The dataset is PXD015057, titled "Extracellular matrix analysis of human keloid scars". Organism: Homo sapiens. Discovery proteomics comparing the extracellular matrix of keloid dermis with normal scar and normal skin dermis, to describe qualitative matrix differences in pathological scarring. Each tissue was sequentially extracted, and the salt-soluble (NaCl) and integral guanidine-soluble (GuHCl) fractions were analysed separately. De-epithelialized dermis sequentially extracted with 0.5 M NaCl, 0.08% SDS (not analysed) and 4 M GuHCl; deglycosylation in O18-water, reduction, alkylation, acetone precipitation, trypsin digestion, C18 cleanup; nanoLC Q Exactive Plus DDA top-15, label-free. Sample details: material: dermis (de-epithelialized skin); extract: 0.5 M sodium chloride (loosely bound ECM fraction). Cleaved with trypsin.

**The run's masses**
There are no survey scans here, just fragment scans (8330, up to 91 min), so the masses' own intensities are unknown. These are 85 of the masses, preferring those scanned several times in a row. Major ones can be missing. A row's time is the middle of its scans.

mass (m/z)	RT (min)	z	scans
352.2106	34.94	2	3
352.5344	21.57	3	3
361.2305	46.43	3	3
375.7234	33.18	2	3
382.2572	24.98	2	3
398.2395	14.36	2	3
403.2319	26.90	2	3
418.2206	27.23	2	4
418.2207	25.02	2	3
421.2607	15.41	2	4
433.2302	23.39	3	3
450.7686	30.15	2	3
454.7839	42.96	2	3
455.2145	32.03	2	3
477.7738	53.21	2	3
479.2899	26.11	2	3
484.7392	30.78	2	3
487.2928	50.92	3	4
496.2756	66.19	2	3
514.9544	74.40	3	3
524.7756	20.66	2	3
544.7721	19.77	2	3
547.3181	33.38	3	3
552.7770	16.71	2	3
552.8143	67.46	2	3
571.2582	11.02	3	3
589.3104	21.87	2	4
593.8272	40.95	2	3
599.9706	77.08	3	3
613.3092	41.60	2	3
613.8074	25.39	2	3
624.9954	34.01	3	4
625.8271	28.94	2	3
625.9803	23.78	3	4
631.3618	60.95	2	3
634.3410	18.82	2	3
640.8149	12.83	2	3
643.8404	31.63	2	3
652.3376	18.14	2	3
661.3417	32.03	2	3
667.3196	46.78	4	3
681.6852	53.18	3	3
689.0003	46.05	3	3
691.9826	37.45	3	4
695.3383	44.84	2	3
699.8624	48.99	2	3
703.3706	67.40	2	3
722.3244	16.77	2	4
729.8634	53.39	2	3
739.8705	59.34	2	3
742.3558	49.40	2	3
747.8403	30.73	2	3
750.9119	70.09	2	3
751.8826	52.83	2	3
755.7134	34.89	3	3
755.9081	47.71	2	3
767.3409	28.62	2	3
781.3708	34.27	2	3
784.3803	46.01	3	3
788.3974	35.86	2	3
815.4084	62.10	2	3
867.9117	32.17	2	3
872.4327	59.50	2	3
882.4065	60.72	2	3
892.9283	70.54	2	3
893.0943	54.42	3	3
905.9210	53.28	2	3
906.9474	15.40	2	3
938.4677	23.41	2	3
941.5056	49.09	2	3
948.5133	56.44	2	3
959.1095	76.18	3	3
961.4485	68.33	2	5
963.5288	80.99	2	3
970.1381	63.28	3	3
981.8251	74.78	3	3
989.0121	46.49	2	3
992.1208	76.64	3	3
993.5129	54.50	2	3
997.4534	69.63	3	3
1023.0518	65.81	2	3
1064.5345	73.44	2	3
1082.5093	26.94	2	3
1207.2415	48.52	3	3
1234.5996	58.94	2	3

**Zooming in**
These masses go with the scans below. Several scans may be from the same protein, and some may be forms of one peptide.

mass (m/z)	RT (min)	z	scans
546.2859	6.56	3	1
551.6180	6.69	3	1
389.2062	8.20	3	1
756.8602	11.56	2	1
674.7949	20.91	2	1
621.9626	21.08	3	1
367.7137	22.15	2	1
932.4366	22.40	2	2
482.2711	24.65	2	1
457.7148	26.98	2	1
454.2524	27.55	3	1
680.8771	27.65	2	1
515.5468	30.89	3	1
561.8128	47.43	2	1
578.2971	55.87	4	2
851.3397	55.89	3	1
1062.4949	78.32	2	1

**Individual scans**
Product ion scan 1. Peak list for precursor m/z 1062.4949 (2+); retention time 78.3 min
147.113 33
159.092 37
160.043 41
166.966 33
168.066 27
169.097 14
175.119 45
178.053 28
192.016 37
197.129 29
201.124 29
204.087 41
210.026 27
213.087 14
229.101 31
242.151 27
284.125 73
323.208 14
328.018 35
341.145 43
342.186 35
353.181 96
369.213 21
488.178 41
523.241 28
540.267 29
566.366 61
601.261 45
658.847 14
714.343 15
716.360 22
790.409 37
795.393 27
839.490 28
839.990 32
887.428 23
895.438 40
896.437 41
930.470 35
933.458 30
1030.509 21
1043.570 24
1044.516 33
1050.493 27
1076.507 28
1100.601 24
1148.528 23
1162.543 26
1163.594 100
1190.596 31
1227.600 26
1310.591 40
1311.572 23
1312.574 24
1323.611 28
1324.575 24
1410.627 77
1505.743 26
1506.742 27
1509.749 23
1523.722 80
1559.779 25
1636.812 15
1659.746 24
First choice: SGDPMILSC(+57.02)LMEHLYTEK
Assignment confidence: very strong, 99%
From: Golgi apparatus protein 1 (GLG1, Q92896)
Ions assigned: y_1 = 147.113, int PMI = 342.186, b_5 = 488.178, y_4-NH3 = 523.241, y_4 = 540.267, b_6 = 601.261, b_7 = 714.343, y_6 = 790.409, y_8 = 1050.493, y_9 = 1163.594, y_10 = 1323.611, y_11 = 1410.627, y_12-H2O = 1505.743, y_12-H2O M+1 = 1506.742, y_12 = 1523.722, y_13 = 1636.812

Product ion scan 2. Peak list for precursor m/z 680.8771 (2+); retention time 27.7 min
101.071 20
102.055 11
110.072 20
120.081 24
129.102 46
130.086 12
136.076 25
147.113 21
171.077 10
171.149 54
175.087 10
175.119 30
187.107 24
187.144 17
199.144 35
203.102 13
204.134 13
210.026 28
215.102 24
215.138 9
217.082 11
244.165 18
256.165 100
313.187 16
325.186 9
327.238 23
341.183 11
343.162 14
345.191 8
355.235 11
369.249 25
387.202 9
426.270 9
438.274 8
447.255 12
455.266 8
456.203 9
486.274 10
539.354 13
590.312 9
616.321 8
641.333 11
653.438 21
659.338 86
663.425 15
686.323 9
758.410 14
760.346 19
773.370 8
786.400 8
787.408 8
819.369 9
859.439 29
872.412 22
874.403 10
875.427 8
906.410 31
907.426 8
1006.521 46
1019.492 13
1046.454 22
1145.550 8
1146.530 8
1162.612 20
First choice: VVGVFTVPDKDGK
Assignment confidence: very strong, 99%
From: Mitochondrial 10-formyltetrahydrofolate dehydrogenase (ALDH1L2, Q3SY69) (or a close relative)
Ions assigned: imm(F) = 120.081, y_1-H2O = 129.102, y_1-NH3 = 130.086, y_1 = 147.113, a_2 = 171.149, y_2-NH3 = 187.107, b_2 = 199.144, y_2 = 204.134, b_3 = 256.165, a_4 = 327.238, int PDK = 341.183, b_4 = 355.235, y_4 = 447.255, y_6 = 659.338, y_7 = 758.410, y_9 = 1006.521, y_11 = 1162.612

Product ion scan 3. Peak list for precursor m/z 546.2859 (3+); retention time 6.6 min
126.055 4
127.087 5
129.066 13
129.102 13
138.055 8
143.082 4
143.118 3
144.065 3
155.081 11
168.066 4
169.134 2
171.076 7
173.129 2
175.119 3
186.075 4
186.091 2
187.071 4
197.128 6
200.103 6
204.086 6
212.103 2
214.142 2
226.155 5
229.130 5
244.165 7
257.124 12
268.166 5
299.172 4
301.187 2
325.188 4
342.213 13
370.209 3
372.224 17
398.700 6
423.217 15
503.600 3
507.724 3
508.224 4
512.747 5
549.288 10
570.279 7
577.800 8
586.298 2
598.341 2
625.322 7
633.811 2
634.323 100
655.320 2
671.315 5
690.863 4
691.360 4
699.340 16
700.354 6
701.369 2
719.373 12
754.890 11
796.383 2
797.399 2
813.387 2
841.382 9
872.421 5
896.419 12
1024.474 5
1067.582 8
First choice: QQLQMEVKMLSSSK
Assignment confidence: weak, 55%
Competing matches: none of these, weak, 45%
From: Ski-like protein (SKIL, P12757), if the peptide is right
Ions assigned: y_1-H2O = 129.102, a_2 = 229.130, b_2 = 257.124, a_3 = 342.213, b_3 = 370.209, y_11(3+) = 423.217, y_13(3+) = 503.600, y_11-H2O(2+) = 625.322, y_11(2+) = 634.323, y_12(2+) = 690.863, y_12(2+) M+1 = 691.360, y_13(2+) = 754.890

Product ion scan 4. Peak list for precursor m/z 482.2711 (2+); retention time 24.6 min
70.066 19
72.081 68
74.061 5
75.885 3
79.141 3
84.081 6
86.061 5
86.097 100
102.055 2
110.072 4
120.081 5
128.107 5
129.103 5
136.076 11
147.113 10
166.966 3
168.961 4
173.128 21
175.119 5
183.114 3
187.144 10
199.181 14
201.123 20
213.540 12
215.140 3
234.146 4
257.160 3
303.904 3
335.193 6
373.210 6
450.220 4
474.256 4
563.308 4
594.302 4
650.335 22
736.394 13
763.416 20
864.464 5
First choice: VTTVSDLTK
Assignment confidence: moderate, 65%
Competing matches: none of these, very weak, 35%
From: Signal-regulatory protein gamma (SIRPG, Q9P1W8) (or a close relative), if the peptide is right
Ions assigned: imm(V) = 72.081, imm(T) = 74.061, imm(K-NH3) = 84.081, imm(L/I) = 86.097, y_1-H2O = 129.103, y_1 = 147.113, a_2 = 173.128, b_2-H2O = 183.114, int LT-CO = 187.144, b_2 = 201.123, int LT = 215.140, y_7-H2O(2+) = 373.210, y_5 = 563.308, y_7 = 763.416, y_8 = 864.464

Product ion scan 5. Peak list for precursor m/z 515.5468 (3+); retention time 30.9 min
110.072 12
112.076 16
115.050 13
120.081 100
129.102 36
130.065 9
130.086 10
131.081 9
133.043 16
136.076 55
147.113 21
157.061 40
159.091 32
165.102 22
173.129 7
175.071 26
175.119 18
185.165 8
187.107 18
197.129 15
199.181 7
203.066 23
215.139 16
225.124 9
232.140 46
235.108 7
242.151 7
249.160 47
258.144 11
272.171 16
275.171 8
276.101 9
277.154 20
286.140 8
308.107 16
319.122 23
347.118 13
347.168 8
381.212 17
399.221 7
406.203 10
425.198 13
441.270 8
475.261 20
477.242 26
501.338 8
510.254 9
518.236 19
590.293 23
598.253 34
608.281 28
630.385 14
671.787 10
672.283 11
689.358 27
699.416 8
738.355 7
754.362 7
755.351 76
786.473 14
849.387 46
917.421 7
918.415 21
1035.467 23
First choice: SDFC(+57.02)WC(+57.02)VDKDGR
Assignment confidence: very strong, 99%
From: Nidogen-2 (NID2, Q14112)
Ions assigned: imm(F) = 120.081, imm(C(cam)) = 133.043, imm(W) = 159.091, a_2 = 175.071, y_1 = 175.119, b_2 = 203.066, y_2 = 232.140, y_3 = 347.168, y_7(2+) = 425.198, y_4 = 475.261, y_8(2+) = 518.236, y_5 = 590.293, y_9(2+) = 598.253, y_10(2+) = 671.787, y_10(2+) M+1 = 672.283, y_6 = 689.358, y_7 = 849.387, y_8 = 1035.467

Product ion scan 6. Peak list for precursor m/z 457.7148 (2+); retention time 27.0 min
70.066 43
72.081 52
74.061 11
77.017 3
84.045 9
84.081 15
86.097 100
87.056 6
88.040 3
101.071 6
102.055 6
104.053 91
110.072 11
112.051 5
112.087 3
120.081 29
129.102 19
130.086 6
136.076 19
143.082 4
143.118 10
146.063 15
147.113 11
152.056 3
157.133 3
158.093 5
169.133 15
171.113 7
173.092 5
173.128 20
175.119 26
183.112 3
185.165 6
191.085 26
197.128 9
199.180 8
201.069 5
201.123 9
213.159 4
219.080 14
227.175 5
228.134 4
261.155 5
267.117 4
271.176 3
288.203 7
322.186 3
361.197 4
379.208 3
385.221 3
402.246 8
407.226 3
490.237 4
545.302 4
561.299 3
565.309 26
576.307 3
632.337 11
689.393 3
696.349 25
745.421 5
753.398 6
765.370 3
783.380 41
First choice: MSMYNLR
Assignment confidence: very strong, 99%
From: Protein-lysine 6-oxidase (LOX, P28300)
Ions assigned: imm(L/I) = 86.097, imm(N) = 87.056, imm(M) = 104.053, imm(R-NH3) = 112.087, imm(Y) = 136.076, y_1-NH3 = 158.093, y_1 = 175.119, a_2 = 191.085, b_2-H2O = 201.069, b_2 = 219.080, int NL = 228.134, y_2-NH3 = 271.176, y_2 = 288.203, y_3-NH3 = 385.221, y_3 = 402.246, y_4 = 565.309, y_5 = 696.349, y_6-H2O = 765.370, y_6 = 783.380

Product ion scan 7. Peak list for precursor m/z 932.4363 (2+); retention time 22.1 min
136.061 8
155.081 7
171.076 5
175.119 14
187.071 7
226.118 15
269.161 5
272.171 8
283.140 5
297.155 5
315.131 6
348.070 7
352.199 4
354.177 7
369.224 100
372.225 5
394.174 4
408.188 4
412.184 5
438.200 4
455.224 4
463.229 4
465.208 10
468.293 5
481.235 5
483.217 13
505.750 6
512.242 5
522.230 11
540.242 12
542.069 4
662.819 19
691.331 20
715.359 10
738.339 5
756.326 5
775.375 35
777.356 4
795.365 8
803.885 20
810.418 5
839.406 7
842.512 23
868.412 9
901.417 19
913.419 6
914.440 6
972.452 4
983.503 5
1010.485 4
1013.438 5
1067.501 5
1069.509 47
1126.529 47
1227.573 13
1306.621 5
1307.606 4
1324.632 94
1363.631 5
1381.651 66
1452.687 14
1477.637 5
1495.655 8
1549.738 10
First choice: GEAGPAGPTGPAGEC(+57.02)SVPPR
Assignment confidence: very strong, 99%
From: Complement C1q tumor necrosis factor-related protein 5 (C1QTNF5, Q9BXJ0)
Ions assigned: int GP = 155.081, y_1 = 175.119, b_2 = 187.071, int AGP = 226.118, y_2 = 272.171, int GPAG = 283.140, int AGPA = 297.155, b_4 = 315.131, y_3-NH3 = 352.199, y_3 = 369.224, b_5-H2O = 394.174, b_5 = 412.184, a_6 = 455.224, b_6-H2O = 465.208, y_4 = 468.293, b_6 = 483.217, a_7 = 512.242, b_7-H2O = 522.230, b_7 = 540.242, y_13(2+) = 662.819, y_14(2+) = 691.331, y_6 = 715.359, b_9 = 738.339, y_16(2+) = 775.375, b_10-H2O = 777.356, b_10 = 795.365, y_17(2+) = 803.885, y_18(2+) = 839.406, y_8 = 901.417, y_9 = 972.452, y_10 = 1069.509, y_11 = 1126.529, y_12 = 1227.573, y_13-H2O = 1306.621, y_13-NH3 = 1307.606, y_13 = 1324.632, y_14-H2O = 1363.631, y_14 = 1381.651, y_15 = 1452.687, b_17-H2O = 1477.637, b_17 = 1495.655, y_16 = 1549.738

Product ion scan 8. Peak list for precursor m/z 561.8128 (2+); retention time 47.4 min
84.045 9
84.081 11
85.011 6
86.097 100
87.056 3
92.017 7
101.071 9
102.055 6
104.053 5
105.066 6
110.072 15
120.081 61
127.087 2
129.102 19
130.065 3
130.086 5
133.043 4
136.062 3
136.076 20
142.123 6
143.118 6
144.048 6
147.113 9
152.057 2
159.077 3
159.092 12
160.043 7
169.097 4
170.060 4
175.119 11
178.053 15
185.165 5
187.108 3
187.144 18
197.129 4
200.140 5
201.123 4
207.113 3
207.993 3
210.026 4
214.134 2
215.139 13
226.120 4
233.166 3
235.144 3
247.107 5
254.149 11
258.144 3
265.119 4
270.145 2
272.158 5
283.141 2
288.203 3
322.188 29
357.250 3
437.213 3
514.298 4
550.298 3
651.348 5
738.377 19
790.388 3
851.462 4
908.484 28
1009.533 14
First choice: ITGLSTIDFR
Assignment confidence: very strong, 99%
From: Hemicentin-1 (HMCN1, Q96RW7)
Ions assigned: imm(L/I) = 86.097, imm(F) = 120.081, int TG = 159.077, y_1 = 175.119, a_2 = 187.144, b_2-H2O = 197.129, int LS = 201.123, b_2 = 215.139, b_3-H2O = 254.149, int GLS = 258.144, b_3 = 272.158, y_2 = 322.188, y_3 = 437.213, y_4 = 550.298, y_5 = 651.348, y_6 = 738.377, y_7 = 851.462, y_8 = 908.484, y_9 = 1009.533

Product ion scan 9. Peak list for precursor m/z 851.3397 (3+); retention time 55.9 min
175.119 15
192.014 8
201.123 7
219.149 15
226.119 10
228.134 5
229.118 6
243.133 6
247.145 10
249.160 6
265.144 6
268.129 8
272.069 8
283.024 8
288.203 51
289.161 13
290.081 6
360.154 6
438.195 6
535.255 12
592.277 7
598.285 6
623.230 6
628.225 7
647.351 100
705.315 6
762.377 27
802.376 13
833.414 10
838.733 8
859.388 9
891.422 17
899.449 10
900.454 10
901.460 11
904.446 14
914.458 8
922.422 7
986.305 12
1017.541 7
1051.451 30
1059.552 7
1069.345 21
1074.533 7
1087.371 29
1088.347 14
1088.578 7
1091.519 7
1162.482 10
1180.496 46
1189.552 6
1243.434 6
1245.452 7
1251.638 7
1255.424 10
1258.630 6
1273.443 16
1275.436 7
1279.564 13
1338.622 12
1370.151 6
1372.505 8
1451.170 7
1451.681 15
First choice: NTC(+57.02)NHDEDTWVEC(+57.02)EDPFDLR
Assignment confidence: strong, 90%
From: CD5 antigen-like (CD5L, O43866)
Ions assigned: y_1 = 175.119, int VE-CO = 201.123, int VE = 229.118, int EC(+57.02)-H2O = 272.069, y_2 = 288.203, int EC(+57.02) = 290.081, int DPF = 360.154, b_10-H2O(2+) = 628.225, y_5 = 647.351, y_6 = 762.377, y_7 = 891.422, y_8 = 1051.451, b_9 = 1087.371, y_9-H2O = 1162.482, y_9 = 1180.496, a_10 = 1245.452, b_10 = 1273.443, y_10 = 1279.564, b_11 = 1372.505

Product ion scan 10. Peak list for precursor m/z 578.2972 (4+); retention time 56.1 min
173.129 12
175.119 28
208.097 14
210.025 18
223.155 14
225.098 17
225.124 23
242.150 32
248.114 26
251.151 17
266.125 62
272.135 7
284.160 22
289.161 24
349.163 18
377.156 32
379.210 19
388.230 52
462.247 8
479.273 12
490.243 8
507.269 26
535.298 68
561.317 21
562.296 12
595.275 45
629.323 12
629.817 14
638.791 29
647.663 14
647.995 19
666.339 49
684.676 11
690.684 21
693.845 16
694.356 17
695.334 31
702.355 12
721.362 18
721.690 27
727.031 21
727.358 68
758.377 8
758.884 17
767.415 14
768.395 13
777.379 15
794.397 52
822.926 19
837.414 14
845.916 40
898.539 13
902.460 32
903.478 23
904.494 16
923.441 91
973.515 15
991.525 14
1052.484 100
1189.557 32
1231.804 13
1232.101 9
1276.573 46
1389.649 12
First choice: LQGAHLTSILSHEEQMFVNR
Assignment confidence: very strong, 99%
From: Versican core protein (VCAN, P13611)
Ions assigned: y_1 = 175.119, int HL-CO = 223.155, int SH = 225.098, b_2-NH3 = 225.124, b_2 = 242.150, int HL = 251.151, int GAH = 266.125, y_2-NH3 = 272.135, y_2 = 289.161, int GAHL = 379.210, y_3 = 388.230, a_5 = 479.273, b_5-NH3 = 490.243, b_5 = 507.269, y_4 = 535.298, b_11(2+) = 561.317, y_9(2+) = 595.275, y_10(2+) = 638.791, y_16(3+) = 647.663, y_16(3+) M+1 = 647.995, y_5 = 666.339, y_11(2+) = 695.334, b_14(2+) = 758.884, y_6-NH3 = 777.379, y_6 = 794.397, b_15(2+) = 822.926, y_14(2+) = 845.916, y_15(2+) = 902.460, b_9-NH3 = 904.494, y_7 = 923.441, y_8 = 1052.484, y_9 = 1189.557, y_10 = 1276.573, y_11 = 1389.649

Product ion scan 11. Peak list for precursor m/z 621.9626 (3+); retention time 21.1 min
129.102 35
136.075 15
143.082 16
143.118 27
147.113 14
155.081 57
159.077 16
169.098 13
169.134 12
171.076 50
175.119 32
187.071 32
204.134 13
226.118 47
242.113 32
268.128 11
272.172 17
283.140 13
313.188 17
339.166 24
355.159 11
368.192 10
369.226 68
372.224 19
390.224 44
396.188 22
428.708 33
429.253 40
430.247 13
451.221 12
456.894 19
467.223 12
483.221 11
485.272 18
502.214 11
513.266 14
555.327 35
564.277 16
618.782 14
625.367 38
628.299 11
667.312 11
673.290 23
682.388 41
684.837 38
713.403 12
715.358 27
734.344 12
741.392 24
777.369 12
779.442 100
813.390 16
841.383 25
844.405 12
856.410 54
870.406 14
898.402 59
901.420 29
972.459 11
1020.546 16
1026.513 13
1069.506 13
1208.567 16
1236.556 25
The same neutral mass as scan 7, at another charge. Recurring here: that scan's b_6, y_1, y_2, y_3, y_6, y_8, y_9 and y_10.
First choice: GEAGPAGPTGPAGEC(+57.02)SVPPR
Assignment confidence: very strong, 99%
From: Complement C1q tumor necrosis factor-related protein 5 (C1QTNF5, Q9BXJ0)
Ions assigned: a_2 = 159.077, y_1 = 175.119, b_2 = 187.071, int AGP = 226.118, y_2 = 272.172, int GPAG = 283.140, int EAGP = 355.159, y_3 = 369.226, y_8(2+) = 451.221, b_6 = 483.221, y_5 = 555.327, y_6 = 715.358, y_7 = 844.405, y_8 = 901.420, y_9 = 972.459, y_10 = 1069.506

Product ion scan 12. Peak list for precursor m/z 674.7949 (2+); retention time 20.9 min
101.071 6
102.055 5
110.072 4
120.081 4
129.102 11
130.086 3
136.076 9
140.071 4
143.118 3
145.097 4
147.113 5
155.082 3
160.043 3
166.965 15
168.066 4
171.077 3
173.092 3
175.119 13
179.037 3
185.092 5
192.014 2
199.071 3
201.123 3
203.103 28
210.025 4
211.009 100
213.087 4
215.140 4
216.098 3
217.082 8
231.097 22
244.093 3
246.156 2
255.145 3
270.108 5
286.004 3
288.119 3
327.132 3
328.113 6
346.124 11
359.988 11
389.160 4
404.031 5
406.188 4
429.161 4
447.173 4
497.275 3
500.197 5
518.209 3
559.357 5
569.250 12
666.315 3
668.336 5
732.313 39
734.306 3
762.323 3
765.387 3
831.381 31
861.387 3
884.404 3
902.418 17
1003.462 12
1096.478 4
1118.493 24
First choice: TEDTAVYYC(+57.02)AR
Assignment confidence: very strong, 99%
From: Immunoglobulin heavy variable 3-72 (IGHV3-72, A0A0B4J1Y9)
Ions assigned: imm(E) = 102.055, imm(Y) = 136.076, int TA-CO = 145.097, int TA-H2O = 155.082, int TA = 173.092, y_1 = 175.119, int DT-H2O = 199.071, a_2 = 203.103, b_2-H2O = 213.087, int DT = 217.082, b_2 = 231.097, y_2 = 246.156, int DTA-H2O = 270.108, int DTA = 288.119, int YY = 327.132, b_3-H2O = 328.113, b_3 = 346.124, y_3-NH3 = 389.160, y_3 = 406.188, b_4-H2O = 429.161, b_4 = 447.173, b_5-H2O = 500.197, b_5 = 518.209, y_4 = 569.250, y_5 = 732.313, b_7-H2O = 762.323, y_6 = 831.381, y_7 = 902.418, y_8 = 1003.462, y_9 = 1118.493

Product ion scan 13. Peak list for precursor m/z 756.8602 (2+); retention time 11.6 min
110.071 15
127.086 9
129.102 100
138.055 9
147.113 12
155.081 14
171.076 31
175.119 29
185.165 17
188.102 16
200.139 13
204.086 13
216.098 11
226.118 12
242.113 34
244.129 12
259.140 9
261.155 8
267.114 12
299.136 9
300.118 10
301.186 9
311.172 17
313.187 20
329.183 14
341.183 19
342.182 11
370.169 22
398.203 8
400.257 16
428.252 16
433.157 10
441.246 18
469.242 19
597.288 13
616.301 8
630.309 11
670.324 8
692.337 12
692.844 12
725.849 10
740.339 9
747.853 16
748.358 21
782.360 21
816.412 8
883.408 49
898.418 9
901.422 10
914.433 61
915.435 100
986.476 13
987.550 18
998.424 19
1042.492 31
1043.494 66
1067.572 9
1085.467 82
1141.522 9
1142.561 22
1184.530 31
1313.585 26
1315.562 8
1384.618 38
First choice: KAEVSDTGQYVC(+57.02)R
Assignment confidence: very strong, 99%
From: Hemicentin-1 (HMCN1, Q96RW7)
Ions assigned: y_1 = 175.119, b_2 = 200.139, a_3 = 301.186, b_3-H2O = 311.172, b_3 = 329.183, a_4 = 400.257, b_4 = 428.252, y_4 = 597.288, b_6 = 630.309, parent-H2O(2+) = 747.853, parent-NH3(2+) = 748.358, y_6 = 782.360, y_7 = 883.408, b_9-H2O = 898.418, y_8 = 998.424, y_9 = 1085.467, y_10 = 1184.530, y_11 = 1313.585, y_12 = 1384.618

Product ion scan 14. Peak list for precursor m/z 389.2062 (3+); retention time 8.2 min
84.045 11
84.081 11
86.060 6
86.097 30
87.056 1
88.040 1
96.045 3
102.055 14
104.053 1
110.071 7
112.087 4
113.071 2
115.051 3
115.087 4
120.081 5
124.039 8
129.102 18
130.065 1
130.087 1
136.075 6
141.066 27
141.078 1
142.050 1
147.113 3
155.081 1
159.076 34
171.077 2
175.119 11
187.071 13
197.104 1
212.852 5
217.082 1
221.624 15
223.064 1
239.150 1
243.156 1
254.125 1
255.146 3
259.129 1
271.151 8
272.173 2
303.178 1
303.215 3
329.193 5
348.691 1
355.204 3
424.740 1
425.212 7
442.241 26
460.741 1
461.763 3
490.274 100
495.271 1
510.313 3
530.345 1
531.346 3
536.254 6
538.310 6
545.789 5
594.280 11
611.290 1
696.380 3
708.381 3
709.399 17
First choice: GEGGRPGLP(+15.99)GPR
Assignment confidence: strong, 90%
From: Complement C1q tumor necrosis factor-related protein 5 (C1QTNF5, Q9BXJ0)
Ions assigned: imm(E-H2O) = 84.045, imm(L/I) = 86.097, int GG-CO = 87.056, imm(E) = 102.055, imm(R-NH3) = 112.087, int GG = 115.051, int PG = 155.081, a_2 = 159.076, int P(+15.99)G = 171.077, y_1 = 175.119, b_2 = 187.071, y_4(2+) = 221.624, y_2-NH3 = 255.146, int GGR = 271.151, y_2 = 272.173, y_3 = 329.193, y_7(2+) = 355.204, y_8-NH3(2+) = 424.740, y_4-NH3 = 425.212, y_4 = 442.241, y_9(2+) = 461.763, y_10(2+) = 490.274, b_6-H2O = 536.254, y_11-H2O(2+) = 545.789, b_7 = 611.290, y_7 = 709.399

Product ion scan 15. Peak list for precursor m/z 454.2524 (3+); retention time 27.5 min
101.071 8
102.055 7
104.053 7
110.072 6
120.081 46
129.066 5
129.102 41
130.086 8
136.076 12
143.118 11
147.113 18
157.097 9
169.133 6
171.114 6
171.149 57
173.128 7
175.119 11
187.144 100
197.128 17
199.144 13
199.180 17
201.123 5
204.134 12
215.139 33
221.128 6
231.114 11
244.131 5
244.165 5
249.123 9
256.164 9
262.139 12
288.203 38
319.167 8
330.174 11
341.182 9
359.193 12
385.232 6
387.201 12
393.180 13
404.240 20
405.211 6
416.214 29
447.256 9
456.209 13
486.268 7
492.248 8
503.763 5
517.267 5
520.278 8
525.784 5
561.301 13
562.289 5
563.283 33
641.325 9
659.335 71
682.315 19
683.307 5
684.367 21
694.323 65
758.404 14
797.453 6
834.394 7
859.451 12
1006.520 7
The same neutral mass as scan 2, at another charge and at about the same time. Recurring here: that scan's b_2, b_3, y_1, y_2, y_4, y_6, y_7 and y_9.
First choice: VVGVFTVPDKDGK
Assignment confidence: very strong, 99%
From: Mitochondrial 10-formyltetrahydrofolate dehydrogenase (ALDH1L2, Q3SY69) (or a close relative)
Ions assigned: imm(F) = 120.081, y_1-H2O = 129.102, y_1-NH3 = 130.086, y_1 = 147.113, a_2 = 171.149, b_2 = 199.144, y_2 = 204.134, b_3 = 256.164, y_6(2+) = 330.174, int PDK = 341.182, int GVFT = 405.211, y_4 = 447.256, int PDKD = 456.209, y_9(2+) = 503.763, y_6-H2O = 641.325, y_6 = 659.335, y_7 = 758.404, y_8 = 859.451, y_9 = 1006.520
Likely interfering peptide: LIRDEGLAVMDK [z=3] - y_2 = 262.139, y_3 = 393.180, y_4 = 492.248, y_5 = 563.283, b_6 = 684.367, b_7 = 797.453

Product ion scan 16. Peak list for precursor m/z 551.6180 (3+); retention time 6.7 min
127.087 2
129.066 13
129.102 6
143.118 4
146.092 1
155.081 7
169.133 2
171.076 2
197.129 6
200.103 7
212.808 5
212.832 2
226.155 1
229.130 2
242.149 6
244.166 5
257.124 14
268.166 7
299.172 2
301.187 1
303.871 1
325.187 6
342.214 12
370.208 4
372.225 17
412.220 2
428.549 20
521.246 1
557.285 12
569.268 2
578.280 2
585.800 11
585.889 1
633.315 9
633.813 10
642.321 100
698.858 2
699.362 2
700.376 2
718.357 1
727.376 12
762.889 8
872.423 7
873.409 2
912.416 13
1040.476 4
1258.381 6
First choice: QQLQM(+15.99)EVKMLSSSK
Assignment confidence: moderate, 75%
Competing matches: QQLQMEVKM(+15.99)LSSSK, very weak, 15%
The peaks do not settle the modification site.
From: Ski-like protein (SKIL, P12757)
Ions assigned for the leading candidate: y_1-H2O = 129.102, a_2 = 229.130, int QL = 242.149, b_2 = 257.124, a_3 = 342.214, b_3 = 370.208, y_11(3+) = 428.549, y_10(2+) = 578.280, y_11-H2O(2+) = 633.315, y_11-NH3(2+) = 633.813, y_11(2+) = 642.321, y_12(2+) = 698.858, y_12(2+) M+1 = 699.362, y_13(2+) = 762.889, b_7 = 873.409

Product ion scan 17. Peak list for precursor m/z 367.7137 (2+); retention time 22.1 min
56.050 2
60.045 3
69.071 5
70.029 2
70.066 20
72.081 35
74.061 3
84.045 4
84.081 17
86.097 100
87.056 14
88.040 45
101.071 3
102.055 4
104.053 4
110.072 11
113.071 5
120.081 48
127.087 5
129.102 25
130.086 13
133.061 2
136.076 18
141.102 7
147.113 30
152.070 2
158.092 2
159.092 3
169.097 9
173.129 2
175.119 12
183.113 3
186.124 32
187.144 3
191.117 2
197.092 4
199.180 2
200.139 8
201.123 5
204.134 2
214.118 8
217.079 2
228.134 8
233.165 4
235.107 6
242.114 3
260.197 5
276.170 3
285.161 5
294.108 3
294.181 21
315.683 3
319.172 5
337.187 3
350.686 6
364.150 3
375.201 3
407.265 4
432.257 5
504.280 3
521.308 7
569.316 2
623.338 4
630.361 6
First choice: not identified

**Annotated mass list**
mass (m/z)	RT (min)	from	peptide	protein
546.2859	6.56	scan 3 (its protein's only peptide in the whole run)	QQLQMEVKMLSSSK (uncertain)	SKIL, if the peptide is right (rests on one peptide)
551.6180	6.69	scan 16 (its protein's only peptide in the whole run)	QQLQM(+15.99)EVKMLSSSK (site uncertain)	SKIL (rests on one peptide)
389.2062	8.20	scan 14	GEGGRPGLP(+15.99)GPR	C1QTNF5
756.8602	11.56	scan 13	KAEVSDTGQYVC(+57.02)R	HMCN1
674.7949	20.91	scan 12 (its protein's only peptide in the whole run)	TEDTAVYYC(+57.02)AR	IGHV3-72 (rests on one peptide)
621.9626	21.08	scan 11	GEAGPAGPTGPAGEC(+57.02)SVPPR	C1QTNF5
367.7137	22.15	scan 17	unknown	-
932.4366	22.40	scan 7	GEAGPAGPTGPAGEC(+57.02)SVPPR	C1QTNF5
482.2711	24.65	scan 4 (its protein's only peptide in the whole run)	VTTVSDLTK (uncertain)	SIRPG (or a close relative), if the peptide is right (rests on one peptide)
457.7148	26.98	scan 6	MSMYNLR	LOX
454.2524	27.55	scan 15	VVGVFTVPDKDGK	ALDH1L2 (or a close relative)
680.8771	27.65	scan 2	VVGVFTVPDKDGK	ALDH1L2 (or a close relative)
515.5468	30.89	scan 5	SDFC(+57.02)WC(+57.02)VDKDGR	NID2
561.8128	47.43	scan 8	ITGLSTIDFR	HMCN1
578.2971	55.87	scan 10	LQGAHLTSILSHEEQMFVNR	VCAN
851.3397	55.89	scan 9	NTC(+57.02)NHDEDTWVEC(+57.02)EDPFDLR	CD5L
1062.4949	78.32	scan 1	SGDPMILSC(+57.02)LMEHLYTEK	GLG1

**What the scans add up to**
- Scans 7, 11 and 14: 2 peptides of Complement C1q tumor necrosis factor-related protein 5 (C1QTNF5, Q9BXJ0). These scans cover residues 66-77 and 84-103 of its 243 residues.
- Scans 8 and 13: 2 peptides of Hemicentin-1 (HMCN1, Q96RW7). These scans cover residues 311-320 and 3119-3131 of its 5635 residues.